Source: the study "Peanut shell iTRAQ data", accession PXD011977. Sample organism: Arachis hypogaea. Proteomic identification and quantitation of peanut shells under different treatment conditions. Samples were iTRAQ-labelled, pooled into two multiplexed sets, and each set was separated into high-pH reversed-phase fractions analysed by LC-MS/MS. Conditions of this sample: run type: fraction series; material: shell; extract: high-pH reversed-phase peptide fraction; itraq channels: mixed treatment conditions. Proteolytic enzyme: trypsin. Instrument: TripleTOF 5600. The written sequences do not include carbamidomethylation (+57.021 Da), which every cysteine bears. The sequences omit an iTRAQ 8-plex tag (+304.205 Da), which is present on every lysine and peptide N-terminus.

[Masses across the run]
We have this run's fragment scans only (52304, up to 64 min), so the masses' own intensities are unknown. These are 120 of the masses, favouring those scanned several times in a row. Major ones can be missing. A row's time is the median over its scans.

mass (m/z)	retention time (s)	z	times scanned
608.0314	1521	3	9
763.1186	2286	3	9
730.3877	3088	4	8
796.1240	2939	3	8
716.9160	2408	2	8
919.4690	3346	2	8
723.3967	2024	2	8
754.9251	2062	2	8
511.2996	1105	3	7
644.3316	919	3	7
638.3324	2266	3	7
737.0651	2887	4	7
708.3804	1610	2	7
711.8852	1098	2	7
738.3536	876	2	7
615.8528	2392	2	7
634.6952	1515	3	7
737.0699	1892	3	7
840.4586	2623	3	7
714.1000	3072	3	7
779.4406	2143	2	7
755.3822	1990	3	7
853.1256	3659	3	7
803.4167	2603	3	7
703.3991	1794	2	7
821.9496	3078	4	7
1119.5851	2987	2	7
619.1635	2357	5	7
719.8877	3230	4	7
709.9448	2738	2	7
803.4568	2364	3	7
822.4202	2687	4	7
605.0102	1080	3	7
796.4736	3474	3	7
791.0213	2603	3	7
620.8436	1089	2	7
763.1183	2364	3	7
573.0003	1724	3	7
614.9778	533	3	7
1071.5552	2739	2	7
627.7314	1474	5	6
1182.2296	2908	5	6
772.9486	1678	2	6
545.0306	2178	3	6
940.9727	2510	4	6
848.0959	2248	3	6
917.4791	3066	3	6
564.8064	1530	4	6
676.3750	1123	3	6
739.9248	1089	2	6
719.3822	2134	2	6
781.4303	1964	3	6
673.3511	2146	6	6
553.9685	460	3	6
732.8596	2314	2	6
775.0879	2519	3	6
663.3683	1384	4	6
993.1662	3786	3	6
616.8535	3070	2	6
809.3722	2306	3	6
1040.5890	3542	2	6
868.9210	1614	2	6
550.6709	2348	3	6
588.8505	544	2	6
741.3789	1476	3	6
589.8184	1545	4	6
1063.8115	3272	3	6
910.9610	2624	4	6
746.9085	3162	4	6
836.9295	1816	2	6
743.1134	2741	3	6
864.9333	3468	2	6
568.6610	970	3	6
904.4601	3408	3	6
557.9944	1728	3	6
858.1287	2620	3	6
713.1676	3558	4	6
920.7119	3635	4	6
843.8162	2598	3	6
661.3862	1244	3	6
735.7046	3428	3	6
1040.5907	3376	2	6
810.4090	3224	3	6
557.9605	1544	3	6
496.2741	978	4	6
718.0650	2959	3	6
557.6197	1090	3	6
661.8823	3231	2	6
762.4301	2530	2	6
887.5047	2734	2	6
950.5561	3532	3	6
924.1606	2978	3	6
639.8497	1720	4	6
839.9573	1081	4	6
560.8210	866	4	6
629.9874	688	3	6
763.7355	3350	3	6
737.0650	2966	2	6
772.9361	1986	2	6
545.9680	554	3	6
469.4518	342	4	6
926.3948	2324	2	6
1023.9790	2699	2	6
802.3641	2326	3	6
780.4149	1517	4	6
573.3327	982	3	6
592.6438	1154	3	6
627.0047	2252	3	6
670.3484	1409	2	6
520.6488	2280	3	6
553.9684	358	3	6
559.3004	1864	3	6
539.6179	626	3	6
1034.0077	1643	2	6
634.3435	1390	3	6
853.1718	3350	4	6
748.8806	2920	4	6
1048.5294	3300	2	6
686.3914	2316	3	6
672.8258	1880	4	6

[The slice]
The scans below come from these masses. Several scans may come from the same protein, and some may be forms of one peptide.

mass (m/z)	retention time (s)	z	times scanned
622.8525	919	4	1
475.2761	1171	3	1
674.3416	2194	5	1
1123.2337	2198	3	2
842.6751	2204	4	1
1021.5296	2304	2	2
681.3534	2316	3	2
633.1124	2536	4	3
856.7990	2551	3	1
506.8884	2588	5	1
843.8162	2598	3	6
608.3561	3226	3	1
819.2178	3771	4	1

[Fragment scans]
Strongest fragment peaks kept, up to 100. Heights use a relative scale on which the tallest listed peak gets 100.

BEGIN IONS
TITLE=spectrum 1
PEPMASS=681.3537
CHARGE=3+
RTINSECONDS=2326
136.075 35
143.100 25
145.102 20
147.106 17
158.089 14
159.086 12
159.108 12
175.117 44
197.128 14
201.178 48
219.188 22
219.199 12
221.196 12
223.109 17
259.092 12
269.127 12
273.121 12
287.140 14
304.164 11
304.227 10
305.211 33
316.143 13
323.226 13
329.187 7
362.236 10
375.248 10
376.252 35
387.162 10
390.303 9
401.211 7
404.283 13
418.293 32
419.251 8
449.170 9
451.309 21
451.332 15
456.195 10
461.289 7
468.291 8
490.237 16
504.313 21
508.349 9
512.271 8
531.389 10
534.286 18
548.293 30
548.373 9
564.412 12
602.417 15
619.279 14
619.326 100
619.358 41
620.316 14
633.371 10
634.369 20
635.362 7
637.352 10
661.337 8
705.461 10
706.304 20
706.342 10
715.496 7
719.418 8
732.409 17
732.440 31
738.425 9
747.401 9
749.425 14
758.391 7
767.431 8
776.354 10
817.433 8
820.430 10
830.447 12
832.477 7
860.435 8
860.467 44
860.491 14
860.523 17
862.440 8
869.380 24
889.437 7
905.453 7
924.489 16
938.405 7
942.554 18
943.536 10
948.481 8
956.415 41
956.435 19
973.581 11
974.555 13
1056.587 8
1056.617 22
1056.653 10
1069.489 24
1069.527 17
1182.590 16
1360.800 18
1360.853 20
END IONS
Call: AQDIQLLSYSEWER
Match probability: 0.99
Not ruled out: none found
Protein: Auxin transport protein BIG (Ahy_Scaffold8g108391, A0A444WN27)
Fragment annotation: immonium Y 136.075 | y(1)-NH3 158.089 | y(1) 175.117 | y(2)-NH3 287.140 | y(2) 304.164 | cleaved tag 305.211 | b(1) 376.252 | y(3) 490.237 | b(2) 504.313 | y(4) 619.279 | b(3) 619.326 | y(5) 706.304 | b(4) 732.409 | a(5) 832.477 | b(5) 860.467 | y(6) 869.380 | y(7)-H2O 938.405 | y(7) 956.415 | b(6) 973.581 | y(8) 1069.489 | y(9) 1182.590

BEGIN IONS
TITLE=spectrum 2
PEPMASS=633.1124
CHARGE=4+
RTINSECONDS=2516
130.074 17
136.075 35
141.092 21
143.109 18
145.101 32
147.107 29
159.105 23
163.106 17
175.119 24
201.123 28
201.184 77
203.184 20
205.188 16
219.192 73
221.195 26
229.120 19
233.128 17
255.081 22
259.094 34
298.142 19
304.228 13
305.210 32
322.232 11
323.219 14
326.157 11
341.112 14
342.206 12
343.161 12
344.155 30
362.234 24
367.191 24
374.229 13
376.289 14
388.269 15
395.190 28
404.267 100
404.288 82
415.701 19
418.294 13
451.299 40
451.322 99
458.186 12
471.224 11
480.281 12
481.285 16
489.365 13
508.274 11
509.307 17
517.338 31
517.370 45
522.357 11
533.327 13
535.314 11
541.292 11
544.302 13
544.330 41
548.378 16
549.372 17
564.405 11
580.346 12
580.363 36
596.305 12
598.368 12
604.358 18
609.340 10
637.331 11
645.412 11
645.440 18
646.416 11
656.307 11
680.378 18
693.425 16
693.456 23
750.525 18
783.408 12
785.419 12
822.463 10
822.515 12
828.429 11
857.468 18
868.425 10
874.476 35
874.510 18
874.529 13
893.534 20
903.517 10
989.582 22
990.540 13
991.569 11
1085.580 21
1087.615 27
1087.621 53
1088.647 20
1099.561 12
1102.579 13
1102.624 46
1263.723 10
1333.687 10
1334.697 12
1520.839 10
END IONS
Call: VLQNDIDLLNPPAELEK
Match probability: 0.99
Not ruled out: none found
Protein: 40S ribosomal protein S27 (Ahy_A08g039444, A0A445BWT3)
Fragment annotation: int. PAE 298.142 | int. IDL 342.206 | a(1) 376.289 | b(1) 404.288 | y(1) 451.322 | int. LQND 471.224 | a(2) 489.365 | b(2) 517.370 | y(7)-H2O²⁺ 535.314 | y(7)²⁺ 544.330 | y(2) 580.363 | b(3) 645.412 | y(3) 693.456 | b(5)-NH3 857.468 | b(5) 874.510 | y(5) 893.534 | b(7)-NH3 1085.580 | y(7) 1087.621 | b(7) 1102.624

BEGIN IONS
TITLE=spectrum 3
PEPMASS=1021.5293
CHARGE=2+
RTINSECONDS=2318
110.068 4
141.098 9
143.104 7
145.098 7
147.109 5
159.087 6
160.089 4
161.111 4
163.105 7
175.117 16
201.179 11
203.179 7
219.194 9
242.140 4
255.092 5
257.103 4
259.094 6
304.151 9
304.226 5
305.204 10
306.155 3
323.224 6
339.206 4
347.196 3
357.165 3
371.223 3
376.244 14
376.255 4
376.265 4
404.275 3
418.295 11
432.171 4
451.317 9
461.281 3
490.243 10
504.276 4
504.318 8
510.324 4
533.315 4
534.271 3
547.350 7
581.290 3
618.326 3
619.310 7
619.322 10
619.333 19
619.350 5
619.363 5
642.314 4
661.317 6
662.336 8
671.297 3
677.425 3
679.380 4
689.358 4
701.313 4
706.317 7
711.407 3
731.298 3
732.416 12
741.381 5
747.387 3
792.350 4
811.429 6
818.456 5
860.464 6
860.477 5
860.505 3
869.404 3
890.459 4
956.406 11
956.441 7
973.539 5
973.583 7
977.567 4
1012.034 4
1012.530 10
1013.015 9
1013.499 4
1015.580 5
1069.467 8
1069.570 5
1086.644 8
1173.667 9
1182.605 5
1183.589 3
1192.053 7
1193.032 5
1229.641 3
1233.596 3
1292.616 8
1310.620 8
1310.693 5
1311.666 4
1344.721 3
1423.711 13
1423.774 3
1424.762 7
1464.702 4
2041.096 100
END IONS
The same neutral mass as scan 1, at another charge and at about the same time. Shared peaks include that scan's b(2), b(3), b(4), b(5), y(1), y(3), y(5) and y(7).
Call: AQDIQLLSYSEWER
Match probability: 0.99
Not ruled out: none found
Protein: Auxin transport protein BIG (Ahy_Scaffold8g108391, A0A444WN27)
Fragment annotation: y(1) 175.117 | b(1) 376.255 | y(3) 490.243 | b(2) 504.318 | b(3) 619.333 | y(5) 706.317 | b(4) 732.416 | b(5) 860.477 | y(7) 956.406 | precursor-H2O²⁺ 1012.530 | precursor-NH3²⁺ 1013.015 | b(7) 1086.644 | b(8) 1173.667 | y(10)-H2O 1292.616 | y(10) 1310.620 | y(11) 1423.711 | b(10) 1423.774

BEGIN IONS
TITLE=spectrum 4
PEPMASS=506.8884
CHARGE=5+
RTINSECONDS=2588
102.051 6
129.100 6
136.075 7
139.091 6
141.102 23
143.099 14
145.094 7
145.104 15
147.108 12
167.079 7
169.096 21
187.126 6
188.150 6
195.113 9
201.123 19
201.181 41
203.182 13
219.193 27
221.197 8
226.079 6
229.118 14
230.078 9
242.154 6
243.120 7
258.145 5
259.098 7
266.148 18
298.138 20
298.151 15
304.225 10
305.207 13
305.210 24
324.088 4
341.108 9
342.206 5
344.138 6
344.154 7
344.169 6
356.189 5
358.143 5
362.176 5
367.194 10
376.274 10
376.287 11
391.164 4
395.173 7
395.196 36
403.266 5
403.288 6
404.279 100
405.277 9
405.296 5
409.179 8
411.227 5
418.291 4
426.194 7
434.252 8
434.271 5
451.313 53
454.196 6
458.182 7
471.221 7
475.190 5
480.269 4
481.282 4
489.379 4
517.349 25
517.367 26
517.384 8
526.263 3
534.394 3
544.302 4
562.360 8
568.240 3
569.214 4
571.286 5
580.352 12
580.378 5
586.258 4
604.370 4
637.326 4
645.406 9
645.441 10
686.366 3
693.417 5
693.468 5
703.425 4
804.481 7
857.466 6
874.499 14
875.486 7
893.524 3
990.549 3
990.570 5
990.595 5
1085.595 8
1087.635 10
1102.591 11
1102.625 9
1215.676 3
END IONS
Against scan 2, the neutral mass is about 0.99 Da heavier. The peaks in common include scan 2's b(1), b(2), b(5), y(1), y(2), y(5) and y(7).
Call: VLQNDIDLLN[Deamidated]PPAELEK
Match probability: 0.75
Not ruled out: VLQNDIDLLNPPAELEK picked at isotope +1 (prob. 0.15)
Protein: 40S ribosomal protein S27 (Ahy_A08g039444, A0A445BWT3)
Fragment annotation for the first candidate: int. PPA 266.148 | int. PAE 298.138 | cleaved tag 305.210 | int. LQN 356.189 | a(1) 376.287 | b(1) 404.279 | y(1) 451.313 | int. NDID 458.182 | a(2) 489.379 | b(2) 517.367 | y(2)-H2O 562.360 | y(2) 580.352 | y(4)-H2O 804.481 | b(5)-NH3 857.466 | b(5) 874.499 | y(5) 893.524 | y(6) 990.570 | b(7)-NH3 1085.595 | y(7) 1087.635 | b(7) 1102.591 | b(8) 1215.676

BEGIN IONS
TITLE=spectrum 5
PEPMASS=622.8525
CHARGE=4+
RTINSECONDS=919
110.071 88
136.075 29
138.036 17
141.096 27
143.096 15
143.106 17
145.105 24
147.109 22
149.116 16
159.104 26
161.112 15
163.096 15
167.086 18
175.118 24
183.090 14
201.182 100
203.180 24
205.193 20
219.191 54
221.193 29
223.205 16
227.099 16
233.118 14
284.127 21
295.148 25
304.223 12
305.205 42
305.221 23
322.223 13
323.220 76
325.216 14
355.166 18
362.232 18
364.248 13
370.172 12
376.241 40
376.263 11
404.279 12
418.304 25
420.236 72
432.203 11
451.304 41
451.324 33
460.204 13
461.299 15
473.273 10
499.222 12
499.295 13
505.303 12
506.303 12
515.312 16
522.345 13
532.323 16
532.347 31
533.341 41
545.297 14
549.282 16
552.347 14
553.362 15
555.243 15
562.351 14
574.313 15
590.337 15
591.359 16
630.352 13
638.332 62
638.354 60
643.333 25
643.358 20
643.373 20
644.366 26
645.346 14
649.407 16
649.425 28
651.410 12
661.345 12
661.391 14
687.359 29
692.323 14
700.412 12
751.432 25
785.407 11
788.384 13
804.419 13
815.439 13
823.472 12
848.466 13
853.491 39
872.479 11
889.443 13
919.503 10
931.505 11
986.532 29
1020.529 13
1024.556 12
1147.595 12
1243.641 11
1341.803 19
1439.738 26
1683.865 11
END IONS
Call: AFDLASKPEGAGSPTK
Match probability: 0.90
Not ruled out: none found
Protein: NAD(P)-binding domain-containing protein (Ahy_A04g019770, A0A445DGI7)
Fragment annotation: y(3)²⁺ 325.216 | y(1) 451.324 | b(2)-H2O 505.303 | y(9)²⁺ 574.313 | b(3) 638.354 | y(3) 649.425 | b(4) 751.432 | b(11)²⁺ 848.466 | b(7) 1341.803

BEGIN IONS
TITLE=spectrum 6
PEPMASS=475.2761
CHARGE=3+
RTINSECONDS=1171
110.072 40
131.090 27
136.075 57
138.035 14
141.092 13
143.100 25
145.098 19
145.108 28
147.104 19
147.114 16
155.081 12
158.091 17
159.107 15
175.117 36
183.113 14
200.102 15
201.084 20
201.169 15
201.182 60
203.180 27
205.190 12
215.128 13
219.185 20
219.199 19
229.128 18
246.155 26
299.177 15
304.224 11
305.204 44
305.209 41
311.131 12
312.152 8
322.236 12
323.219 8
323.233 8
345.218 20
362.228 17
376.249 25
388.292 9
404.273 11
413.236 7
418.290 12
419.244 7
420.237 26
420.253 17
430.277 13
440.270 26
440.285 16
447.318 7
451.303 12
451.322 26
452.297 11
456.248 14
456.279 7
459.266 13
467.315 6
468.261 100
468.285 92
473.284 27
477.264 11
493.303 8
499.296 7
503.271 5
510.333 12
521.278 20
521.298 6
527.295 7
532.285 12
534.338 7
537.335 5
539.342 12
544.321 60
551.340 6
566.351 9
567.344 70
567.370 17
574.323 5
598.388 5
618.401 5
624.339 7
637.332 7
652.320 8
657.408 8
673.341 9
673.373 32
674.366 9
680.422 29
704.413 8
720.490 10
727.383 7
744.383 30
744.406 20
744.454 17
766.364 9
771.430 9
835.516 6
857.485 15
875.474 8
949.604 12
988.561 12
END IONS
Call: YVLAEAQVAR
Match probability: 0.99
Not ruled out: none found
Protein: 60S ribosomal export protein NMD3 (Ahy_A03g011276, A0A445DQ92)
Fragment annotation: immonium Y 136.075 | y(1)-NH3 158.091 | y(1) 175.117 | y(2)-NH3 229.128 | y(2) 246.155 | y(3) 345.218 | int. VLAE 413.236 | y(8)-H2O²⁺ 420.237 | a(1) 440.285 | y(4)-NH3 456.248 | y(4) 473.284 | y(5)-NH3 527.295 | a(2) 539.342 | y(5) 544.321 | b(2) 567.344 | y(6) 673.373 | b(3) 680.422 | y(7)-NH3 727.383 | y(7) 744.406 | y(8) 857.485

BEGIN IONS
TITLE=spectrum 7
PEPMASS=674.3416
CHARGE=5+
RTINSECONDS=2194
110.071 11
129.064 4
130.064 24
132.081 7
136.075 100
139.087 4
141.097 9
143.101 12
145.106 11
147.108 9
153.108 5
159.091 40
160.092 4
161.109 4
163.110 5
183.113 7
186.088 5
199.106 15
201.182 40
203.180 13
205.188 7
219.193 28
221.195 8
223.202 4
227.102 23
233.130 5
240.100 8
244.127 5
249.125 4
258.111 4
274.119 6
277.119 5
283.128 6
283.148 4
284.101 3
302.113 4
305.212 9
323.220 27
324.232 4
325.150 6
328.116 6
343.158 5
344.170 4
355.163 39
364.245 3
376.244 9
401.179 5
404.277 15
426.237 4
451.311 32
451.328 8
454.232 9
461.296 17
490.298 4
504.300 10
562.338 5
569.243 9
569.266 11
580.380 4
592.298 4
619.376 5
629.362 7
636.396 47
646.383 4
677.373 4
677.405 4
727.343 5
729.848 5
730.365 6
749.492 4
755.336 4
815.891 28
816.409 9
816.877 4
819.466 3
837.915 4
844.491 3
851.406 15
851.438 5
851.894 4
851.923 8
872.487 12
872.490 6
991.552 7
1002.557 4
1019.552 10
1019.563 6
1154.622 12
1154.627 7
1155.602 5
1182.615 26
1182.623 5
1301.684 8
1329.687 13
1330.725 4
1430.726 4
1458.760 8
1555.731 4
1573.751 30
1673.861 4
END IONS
Call: GQRPEFYFEDGAYPEQVDWIGQK
Match probability: 0.99
Not ruled out: none found
Protein: NAD(P)-binding domain-containing protein (Ahy_A04g019770, A0A445DGI7)
Fragment annotation: immonium Y 136.075 | immonium W 159.091 | immonium W 13C 160.092 | cleaved tag 305.212 | int. QVD 343.158 | int. PEQ 355.163 | int. VDW 401.179 | y(1) 451.311 | int. PEQV 454.232 | b(2) 490.298 | y(3)-NH3 619.376 | b(3)-NH3 629.362 | y(3) 636.396 | b(3) 646.383 | y(4) 749.492 | int. PEQVDW 755.336 | b(11)²⁺ 815.891 | a(5) 844.491 | b(12)²⁺ 851.406 | b(5) 872.490 | b(6) 1019.563 | a(7) 1154.622 | b(7) 1182.623 | a(8) 1301.684 | b(8) 1329.687 | y(21)-H2O²⁺ 1430.726 | b(9) 1458.760 | b(10)-H2O 1555.731 | b(10) 1573.751

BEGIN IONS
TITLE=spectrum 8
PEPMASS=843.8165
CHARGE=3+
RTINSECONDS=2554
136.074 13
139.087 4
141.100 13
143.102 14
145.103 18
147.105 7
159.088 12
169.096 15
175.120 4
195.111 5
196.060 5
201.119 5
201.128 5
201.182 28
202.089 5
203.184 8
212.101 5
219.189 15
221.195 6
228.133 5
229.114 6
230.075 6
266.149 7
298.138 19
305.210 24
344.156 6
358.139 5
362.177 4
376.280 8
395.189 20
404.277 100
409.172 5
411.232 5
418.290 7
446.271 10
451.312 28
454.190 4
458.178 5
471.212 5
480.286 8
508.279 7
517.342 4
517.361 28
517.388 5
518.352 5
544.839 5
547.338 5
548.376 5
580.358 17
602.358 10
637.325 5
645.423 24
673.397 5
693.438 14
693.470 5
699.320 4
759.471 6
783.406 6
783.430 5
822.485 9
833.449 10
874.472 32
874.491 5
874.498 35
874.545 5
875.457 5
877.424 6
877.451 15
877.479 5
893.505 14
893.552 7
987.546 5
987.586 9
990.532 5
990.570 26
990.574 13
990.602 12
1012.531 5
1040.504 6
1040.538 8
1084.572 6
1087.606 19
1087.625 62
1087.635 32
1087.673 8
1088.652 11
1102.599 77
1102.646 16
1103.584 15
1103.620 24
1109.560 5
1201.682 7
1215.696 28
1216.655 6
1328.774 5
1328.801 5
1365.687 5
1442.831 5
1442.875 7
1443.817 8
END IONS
The same neutral mass as scan 2, in a different charge state. Shared peaks include scan 2's b(1), b(2), b(3), b(5), y(1), y(2) and y(7).
Call: VLQNDIDLLNPPAELEK
Match probability: 0.99
Not ruled out: none found
Protein: 40S ribosomal protein S27 (Ahy_A08g039444, A0A445BWT3)
Fragment annotation: int. PPA 266.149 | int. PAE 298.138 | cleaved tag 305.210 | a(1) 376.280 | int. PPAE 395.189 | b(1) 404.277 | y(1) 451.312 | int. PPAEL 508.279 | b(2) 517.361 | y(2) 580.358 | b(3) 645.423 | y(3) 693.438 | b(4) 759.471 | y(4) 822.485 | b(5) 874.491 | y(13)-NH3²⁺ 877.479 | b(6) 987.586 | y(6) 990.574 | y(7) 1087.625 | b(7) 1102.599 | y(8) 1201.682 | b(8) 1215.696 | b(9) 1328.774 | b(10) 1442.831
Likely co-fragmented peptide: IESEGGYIETWNPNNQEFQCAGVALSR (4+), giving y(1) 175.120 | y(4) 446.271 | b(2) 547.338 | y(6) 602.358 | y(7) 673.397 | b(6) 877.451

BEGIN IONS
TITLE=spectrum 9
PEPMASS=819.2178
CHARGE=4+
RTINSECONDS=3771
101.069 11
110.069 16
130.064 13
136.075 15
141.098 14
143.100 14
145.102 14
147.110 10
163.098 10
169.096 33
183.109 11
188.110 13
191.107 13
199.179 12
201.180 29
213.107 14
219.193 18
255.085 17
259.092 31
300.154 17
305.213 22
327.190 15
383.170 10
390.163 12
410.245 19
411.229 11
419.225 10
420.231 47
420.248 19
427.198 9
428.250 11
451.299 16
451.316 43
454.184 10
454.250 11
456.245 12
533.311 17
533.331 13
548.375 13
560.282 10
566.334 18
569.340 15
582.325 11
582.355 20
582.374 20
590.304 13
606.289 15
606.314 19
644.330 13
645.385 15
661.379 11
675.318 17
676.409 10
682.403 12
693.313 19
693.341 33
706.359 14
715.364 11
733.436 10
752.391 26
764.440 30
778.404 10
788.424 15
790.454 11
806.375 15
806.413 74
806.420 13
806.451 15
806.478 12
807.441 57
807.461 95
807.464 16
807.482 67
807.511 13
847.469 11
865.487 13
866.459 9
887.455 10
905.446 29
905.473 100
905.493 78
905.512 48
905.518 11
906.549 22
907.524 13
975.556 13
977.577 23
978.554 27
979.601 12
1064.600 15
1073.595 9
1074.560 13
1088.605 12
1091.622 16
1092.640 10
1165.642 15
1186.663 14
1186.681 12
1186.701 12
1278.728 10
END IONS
Call: N[Deamidated]ADSIVPAIQGVDALIILTSAVPQMK
Match probability: 0.98
Not ruled out: none found
Protein: NAD(P)-binding domain-containing protein (Ahy_A04g019770, A0A445DGI7)
Fragment annotation: cleaved tag 305.213 | y(1) 451.316 | y(2) 582.355 | b(3) 606.314 | b(4)-H2O 675.318 | b(4) 693.341 | b(5)-H2O 788.424 | y(4)-NH3 790.454 | b(5) 806.420 | y(4) 807.464 | b(6) 905.493 | y(5) 906.549 | y(6) 977.577 | y(7) 1064.600 | b(8) 1073.595 | y(18)-NH3²⁺ 1092.640 | y(8) 1165.642 | b(9) 1186.663 | y(9) 1278.728

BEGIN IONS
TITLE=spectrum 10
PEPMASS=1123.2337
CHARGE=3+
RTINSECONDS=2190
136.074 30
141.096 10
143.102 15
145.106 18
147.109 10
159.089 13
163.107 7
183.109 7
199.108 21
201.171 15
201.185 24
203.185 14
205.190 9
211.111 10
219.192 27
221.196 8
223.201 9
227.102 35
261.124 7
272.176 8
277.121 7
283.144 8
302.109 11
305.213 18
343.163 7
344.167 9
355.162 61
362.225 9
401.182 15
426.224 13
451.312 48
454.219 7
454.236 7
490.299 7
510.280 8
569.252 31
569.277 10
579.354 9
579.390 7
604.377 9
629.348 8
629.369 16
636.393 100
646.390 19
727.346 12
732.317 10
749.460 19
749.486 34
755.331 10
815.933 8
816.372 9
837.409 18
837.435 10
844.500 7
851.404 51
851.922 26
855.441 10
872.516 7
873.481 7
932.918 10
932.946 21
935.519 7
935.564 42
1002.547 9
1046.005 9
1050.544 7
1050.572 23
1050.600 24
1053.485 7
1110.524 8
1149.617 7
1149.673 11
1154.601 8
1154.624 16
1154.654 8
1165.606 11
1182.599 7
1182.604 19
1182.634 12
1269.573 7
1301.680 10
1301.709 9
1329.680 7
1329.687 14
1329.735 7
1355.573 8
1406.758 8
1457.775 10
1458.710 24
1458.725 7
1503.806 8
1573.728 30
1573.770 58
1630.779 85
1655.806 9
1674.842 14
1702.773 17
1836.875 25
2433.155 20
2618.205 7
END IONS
The same neutral mass as scan 7, in a different charge state and at about the same time. Recurring here: that scan's b(3), b(7), b(8), b(10), b(12)²⁺, y(1), y(3) and y(4).
Call: GQRPEFYFEDGAYPEQVDWIGQK
Match probability: 0.99
Not ruled out: none found
Protein: NAD(P)-binding domain-containing protein (Ahy_A04g019770, A0A445DGI7)
Fragment annotation: immonium Y 136.074 | immonium W 159.089 | int. PE-CO 199.108 | int. PE 227.102 | int. YP 261.124 | int. EF 277.121 | cleaved tag 305.213 | int. QVD 343.163 | int. PEQ 355.162 | int. VDW 401.182 | y(1) 451.312 | b(2) 490.299 | b(6)²⁺ 510.280 | b(3)-NH3 629.369 | y(3) 636.393 | b(3) 646.390 | y(4) 749.486 | b(12)²⁺ 851.404 | b(13)²⁺ 932.946 | y(5) 935.564 | b(6)-NH3 1002.547 | b(15)²⁺ 1046.005 | y(6) 1050.600 | y(7) 1149.673 | a(7) 1154.624 | b(7)-NH3 1165.606 | b(7) 1182.634 | b(8) 1329.687 | y(9) 1406.758 | b(9) 1458.725 | y(10) 1503.806 | b(10) 1573.770 | b(11) 1630.779 | b(18) 2433.155

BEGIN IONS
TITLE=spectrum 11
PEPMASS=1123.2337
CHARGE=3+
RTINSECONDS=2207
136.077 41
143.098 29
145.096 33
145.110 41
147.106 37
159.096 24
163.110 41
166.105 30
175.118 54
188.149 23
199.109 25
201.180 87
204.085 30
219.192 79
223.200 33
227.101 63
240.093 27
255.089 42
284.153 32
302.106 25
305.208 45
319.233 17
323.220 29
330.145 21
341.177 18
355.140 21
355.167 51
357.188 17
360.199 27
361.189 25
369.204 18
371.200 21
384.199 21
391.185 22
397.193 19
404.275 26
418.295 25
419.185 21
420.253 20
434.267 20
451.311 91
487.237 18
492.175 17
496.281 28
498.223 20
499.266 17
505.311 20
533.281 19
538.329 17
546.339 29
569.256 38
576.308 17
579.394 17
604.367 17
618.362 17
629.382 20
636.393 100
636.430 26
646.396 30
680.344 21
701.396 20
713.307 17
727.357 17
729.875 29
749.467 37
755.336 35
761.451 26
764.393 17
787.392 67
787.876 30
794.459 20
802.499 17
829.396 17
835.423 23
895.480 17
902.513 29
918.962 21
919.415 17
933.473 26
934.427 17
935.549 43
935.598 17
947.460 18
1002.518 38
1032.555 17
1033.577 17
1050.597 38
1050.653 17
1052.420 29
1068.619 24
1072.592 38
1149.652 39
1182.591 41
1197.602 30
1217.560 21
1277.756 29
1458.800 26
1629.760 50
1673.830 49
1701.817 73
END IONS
The same precursor as scan 10 and at about the same time. The peaks in common include that scan's b(3), y(1), y(3), y(5), y(6) and y(7).
Call: GQRPEFYFEDGAYPEQVDWIGQK
Match probability: 0.90
Not ruled out: none found
Protein: NAD(P)-binding domain-containing protein (Ahy_A04g019770, A0A445DGI7)
Fragment annotation: immonium Y 136.077 | y(1) 451.311 | int. PEQVD 569.256 | y(3) 636.393 | b(3) 646.396 | b(9)²⁺ 729.875 | int. PEQVDW 755.336 | b(10)²⁺ 787.392 | y(5) 935.549 | b(6)-NH3 1002.518 | y(6)-NH3 1033.577 | y(6) 1050.597 | y(7) 1149.652 | a(12) 1673.830 | b(12) 1701.817

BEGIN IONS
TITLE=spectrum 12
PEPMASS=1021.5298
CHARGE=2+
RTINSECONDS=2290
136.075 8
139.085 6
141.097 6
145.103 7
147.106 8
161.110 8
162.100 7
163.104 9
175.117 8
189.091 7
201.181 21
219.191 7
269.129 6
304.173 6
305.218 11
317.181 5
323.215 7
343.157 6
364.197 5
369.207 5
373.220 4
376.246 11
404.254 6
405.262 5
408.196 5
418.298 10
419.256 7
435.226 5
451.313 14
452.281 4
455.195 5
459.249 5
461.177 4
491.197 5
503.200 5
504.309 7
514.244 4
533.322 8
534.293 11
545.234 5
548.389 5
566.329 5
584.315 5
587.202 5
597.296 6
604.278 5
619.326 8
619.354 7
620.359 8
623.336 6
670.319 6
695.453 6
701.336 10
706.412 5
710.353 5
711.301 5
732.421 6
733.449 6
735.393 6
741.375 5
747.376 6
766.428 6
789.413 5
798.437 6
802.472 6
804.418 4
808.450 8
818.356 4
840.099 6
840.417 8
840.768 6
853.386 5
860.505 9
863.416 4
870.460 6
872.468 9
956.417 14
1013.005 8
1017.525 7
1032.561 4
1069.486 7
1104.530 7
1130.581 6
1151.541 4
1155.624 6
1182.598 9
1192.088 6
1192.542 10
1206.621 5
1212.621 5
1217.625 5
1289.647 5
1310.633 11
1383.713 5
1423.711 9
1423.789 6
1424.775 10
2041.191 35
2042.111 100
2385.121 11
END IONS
The same precursor as scan 3 and at about the same time. Recurring here: that scan's b(2), b(3), b(4), b(10), y(1), y(7), y(10) and y(11).
Call: AQDIQLLSYSEWER
Match probability: 0.90
Not ruled out: none found
Protein: Auxin transport protein BIG (Ahy_Scaffold8g108391, A0A444WN27)
Fragment annotation: immonium Y 136.075 | y(1) 175.117 | b(1) 376.246 | b(2) 504.309 | b(3) 619.326 | b(4) 732.421 | y(7) 956.417 | precursor-NH3²⁺ 1013.005 | y(8) 1069.486 | y(9) 1182.598 | y(10) 1310.633 | y(11) 1423.711 | b(10) 1423.789

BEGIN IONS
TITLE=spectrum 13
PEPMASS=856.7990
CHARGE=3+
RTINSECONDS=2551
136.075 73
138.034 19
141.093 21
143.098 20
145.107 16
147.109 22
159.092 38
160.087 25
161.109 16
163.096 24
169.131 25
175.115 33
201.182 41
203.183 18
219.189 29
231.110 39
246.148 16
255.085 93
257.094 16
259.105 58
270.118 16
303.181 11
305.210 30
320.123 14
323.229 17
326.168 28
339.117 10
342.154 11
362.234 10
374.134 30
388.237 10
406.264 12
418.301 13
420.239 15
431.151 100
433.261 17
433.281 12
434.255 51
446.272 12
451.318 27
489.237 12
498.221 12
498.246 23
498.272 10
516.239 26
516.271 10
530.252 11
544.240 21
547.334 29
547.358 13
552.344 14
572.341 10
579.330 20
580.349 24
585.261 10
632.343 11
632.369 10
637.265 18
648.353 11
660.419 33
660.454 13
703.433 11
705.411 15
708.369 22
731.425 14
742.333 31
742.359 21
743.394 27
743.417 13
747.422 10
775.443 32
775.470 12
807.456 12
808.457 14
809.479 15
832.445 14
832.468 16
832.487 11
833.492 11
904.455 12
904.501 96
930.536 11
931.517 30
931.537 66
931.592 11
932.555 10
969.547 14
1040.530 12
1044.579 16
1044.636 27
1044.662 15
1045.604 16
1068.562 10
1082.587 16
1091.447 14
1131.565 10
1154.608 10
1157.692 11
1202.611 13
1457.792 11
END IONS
Call: EILN[Deamidated]GVILEQSYPVEYIQR
Match probability: 0.99
Not ruled out: none found
Protein: 60S ribosomal export protein NMD3 (Ahy_A03g011276, A0A445DQ92)
Fragment annotation: immonium Y 136.075 | y(2) 303.181 | cleaved tag 305.210 | int. PVE 326.168 | a(1) 406.264 | b(1) 434.255 | b(2) 547.334 | y(4) 579.330 | b(3) 660.419 | y(5) 708.369 | b(4) 775.443 | b(5) 832.468 | y(7) 904.501 | b(6) 931.537 | b(7) 1044.636 | b(8) 1157.692

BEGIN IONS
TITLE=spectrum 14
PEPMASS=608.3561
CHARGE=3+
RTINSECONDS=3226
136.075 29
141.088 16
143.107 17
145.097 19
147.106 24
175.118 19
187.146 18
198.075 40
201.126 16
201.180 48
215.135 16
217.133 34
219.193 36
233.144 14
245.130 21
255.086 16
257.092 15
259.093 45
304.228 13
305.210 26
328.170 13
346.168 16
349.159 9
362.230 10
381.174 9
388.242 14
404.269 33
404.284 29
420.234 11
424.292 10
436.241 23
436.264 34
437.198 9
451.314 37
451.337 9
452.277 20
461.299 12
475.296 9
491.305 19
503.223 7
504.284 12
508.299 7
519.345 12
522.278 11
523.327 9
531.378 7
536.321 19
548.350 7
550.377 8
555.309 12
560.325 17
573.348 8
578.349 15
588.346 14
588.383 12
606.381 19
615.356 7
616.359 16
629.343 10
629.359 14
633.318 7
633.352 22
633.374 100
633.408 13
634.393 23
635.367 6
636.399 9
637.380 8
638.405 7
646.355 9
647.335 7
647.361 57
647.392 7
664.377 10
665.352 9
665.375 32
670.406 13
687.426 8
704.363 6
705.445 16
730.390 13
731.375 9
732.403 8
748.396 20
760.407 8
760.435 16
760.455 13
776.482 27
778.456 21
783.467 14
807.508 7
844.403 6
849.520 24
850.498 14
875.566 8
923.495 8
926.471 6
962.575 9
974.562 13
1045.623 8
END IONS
Call: VSSSIALLDPFTLR
Match probability: 0.99
Not ruled out: none found
Protein: 60S ribosomal export protein NMD3 (Ahy_A03g011276, A0A445DQ92)
Fragment annotation: y(1) 175.118 | cleaved tag 305.210 | b(1) 404.284 | b(2) 491.305 | y(4) 536.321 | b(3)-H2O 560.325 | b(3) 578.349 | y(5)-H2O 615.356 | y(5) 633.374 | a(4) 637.380 | b(4)-H2O 647.361 | b(4) 665.375 | y(6)-H2O 730.390 | y(6)-NH3 731.375 | y(6) 748.396 | b(5)-H2O 760.455 | b(5) 778.456 | b(7) 962.575 | y(8) 974.562 | y(9) 1045.623

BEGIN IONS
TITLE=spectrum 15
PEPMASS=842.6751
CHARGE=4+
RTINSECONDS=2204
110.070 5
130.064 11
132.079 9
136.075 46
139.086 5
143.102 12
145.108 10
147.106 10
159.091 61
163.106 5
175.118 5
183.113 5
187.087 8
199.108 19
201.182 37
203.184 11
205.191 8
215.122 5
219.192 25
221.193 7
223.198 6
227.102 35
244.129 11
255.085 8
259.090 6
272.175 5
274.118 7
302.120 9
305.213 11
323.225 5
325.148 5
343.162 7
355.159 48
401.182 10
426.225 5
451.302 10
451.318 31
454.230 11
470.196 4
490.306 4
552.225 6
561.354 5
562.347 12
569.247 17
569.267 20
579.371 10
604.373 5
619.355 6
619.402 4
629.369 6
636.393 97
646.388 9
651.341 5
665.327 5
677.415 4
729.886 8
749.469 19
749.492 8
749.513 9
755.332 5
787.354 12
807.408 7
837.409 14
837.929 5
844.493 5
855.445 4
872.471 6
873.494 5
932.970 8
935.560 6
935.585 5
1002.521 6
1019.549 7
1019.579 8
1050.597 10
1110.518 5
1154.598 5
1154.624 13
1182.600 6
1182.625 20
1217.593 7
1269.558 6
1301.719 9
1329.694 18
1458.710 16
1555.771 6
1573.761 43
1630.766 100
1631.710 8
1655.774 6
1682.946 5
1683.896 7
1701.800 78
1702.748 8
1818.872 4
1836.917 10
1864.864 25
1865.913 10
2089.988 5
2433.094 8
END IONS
The same neutral mass as scan 7, in a different charge state and at about the same time. Shared peaks include scan 7's b(5), b(6), b(7), b(8), b(10), y(1), y(3) and y(4).
Call: GQRPEFYFEDGAYPEQVDWIGQK
Match probability: 0.99
Not ruled out: none found
Protein: NAD(P)-binding domain-containing protein (Ahy_A04g019770, A0A445DGI7)
Fragment annotation: immonium Y 136.075 | immonium W 159.091 | int. PE-CO 199.108 | int. PE 227.102 | cleaved tag 305.213 | int. PEQ 355.159 | int. VDW 401.182 | y(1) 451.318 | int. PEQV 454.230 | y(2)-NH3 562.347 | y(2) 579.371 | y(3)-NH3 619.355 | b(3)-NH3 629.369 | y(3) 636.393 | b(3) 646.388 | y(4) 749.492 | int. PEQVDW 755.332 | a(5) 844.493 | b(5)-NH3 855.445 | b(5) 872.471 | y(5) 935.560 | b(6)-NH3 1002.521 | b(6) 1019.549 | y(6) 1050.597 | a(7) 1154.624 | b(7) 1182.625 | b(8) 1329.694 | b(9) 1458.710 | b(10)-H2O 1555.771 | b(10) 1573.761 | b(11) 1630.766 | b(12) 1701.800 | b(13) 1864.864 | b(18) 2433.094

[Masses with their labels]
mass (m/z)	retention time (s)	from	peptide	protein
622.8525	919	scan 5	AFDLASKPEGAGSPTK	NAD(P)-binding domain-containing protein (A0A445DGI7)
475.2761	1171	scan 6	YVLAEAQVAR	60S ribosomal export protein NMD3 (A0A445DQ92)
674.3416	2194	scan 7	GQRPEFYFEDGAYPEQVDWIGQK	NAD(P)-binding domain-containing protein (A0A445DGI7)
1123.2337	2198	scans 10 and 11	GQRPEFYFEDGAYPEQVDWIGQK	NAD(P)-binding domain-containing protein (A0A445DGI7)
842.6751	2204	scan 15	GQRPEFYFEDGAYPEQVDWIGQK	NAD(P)-binding domain-containing protein (A0A445DGI7)
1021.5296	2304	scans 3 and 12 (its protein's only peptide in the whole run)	AQDIQLLSYSEWER	Auxin transport protein BIG (A0A444WN27) (rests on one peptide)
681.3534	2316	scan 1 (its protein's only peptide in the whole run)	AQDIQLLSYSEWER	Auxin transport protein BIG (A0A444WN27) (rests on one peptide)
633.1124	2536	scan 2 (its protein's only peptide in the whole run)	VLQNDIDLLNPPAELEK	40S ribosomal protein S27 (A0A445BWT3) (rests on one peptide)
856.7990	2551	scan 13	EILN[Deamidated]GVILEQSYPVEYIQR	60S ribosomal export protein NMD3 (A0A445DQ92)
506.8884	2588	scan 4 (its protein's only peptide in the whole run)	VLQNDIDLLN[Deamidated]PPAELEK (uncertain)	40S ribosomal protein S27 (A0A445BWT3) (rests on one peptide)
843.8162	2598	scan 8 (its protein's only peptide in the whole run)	VLQNDIDLLNPPAELEK	40S ribosomal protein S27 (A0A445BWT3) (rests on one peptide)
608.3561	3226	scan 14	VSSSIALLDPFTLR	60S ribosomal export protein NMD3 (A0A445DQ92)
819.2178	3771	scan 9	N[Deamidated]ADSIVPAIQGVDALIILTSAVPQMK	NAD(P)-binding domain-containing protein (A0A445DGI7)

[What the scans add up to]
- Scans 5, 7, 9, 10, 11 and 15: 3 peptides of NAD(P)-binding domain-containing protein (Ahy_A04g019770, A0A445DGI7). These scans cover residues 123-148, 156-178 and 798-813 of its 826 residues.
- Scans 6, 13 and 14: 3 peptides of 60S ribosomal export protein NMD3 (Ahy_A03g011276, A0A445DQ92). These scans cover residues 213-231, 372-385 and 431-440 of its 603 residues.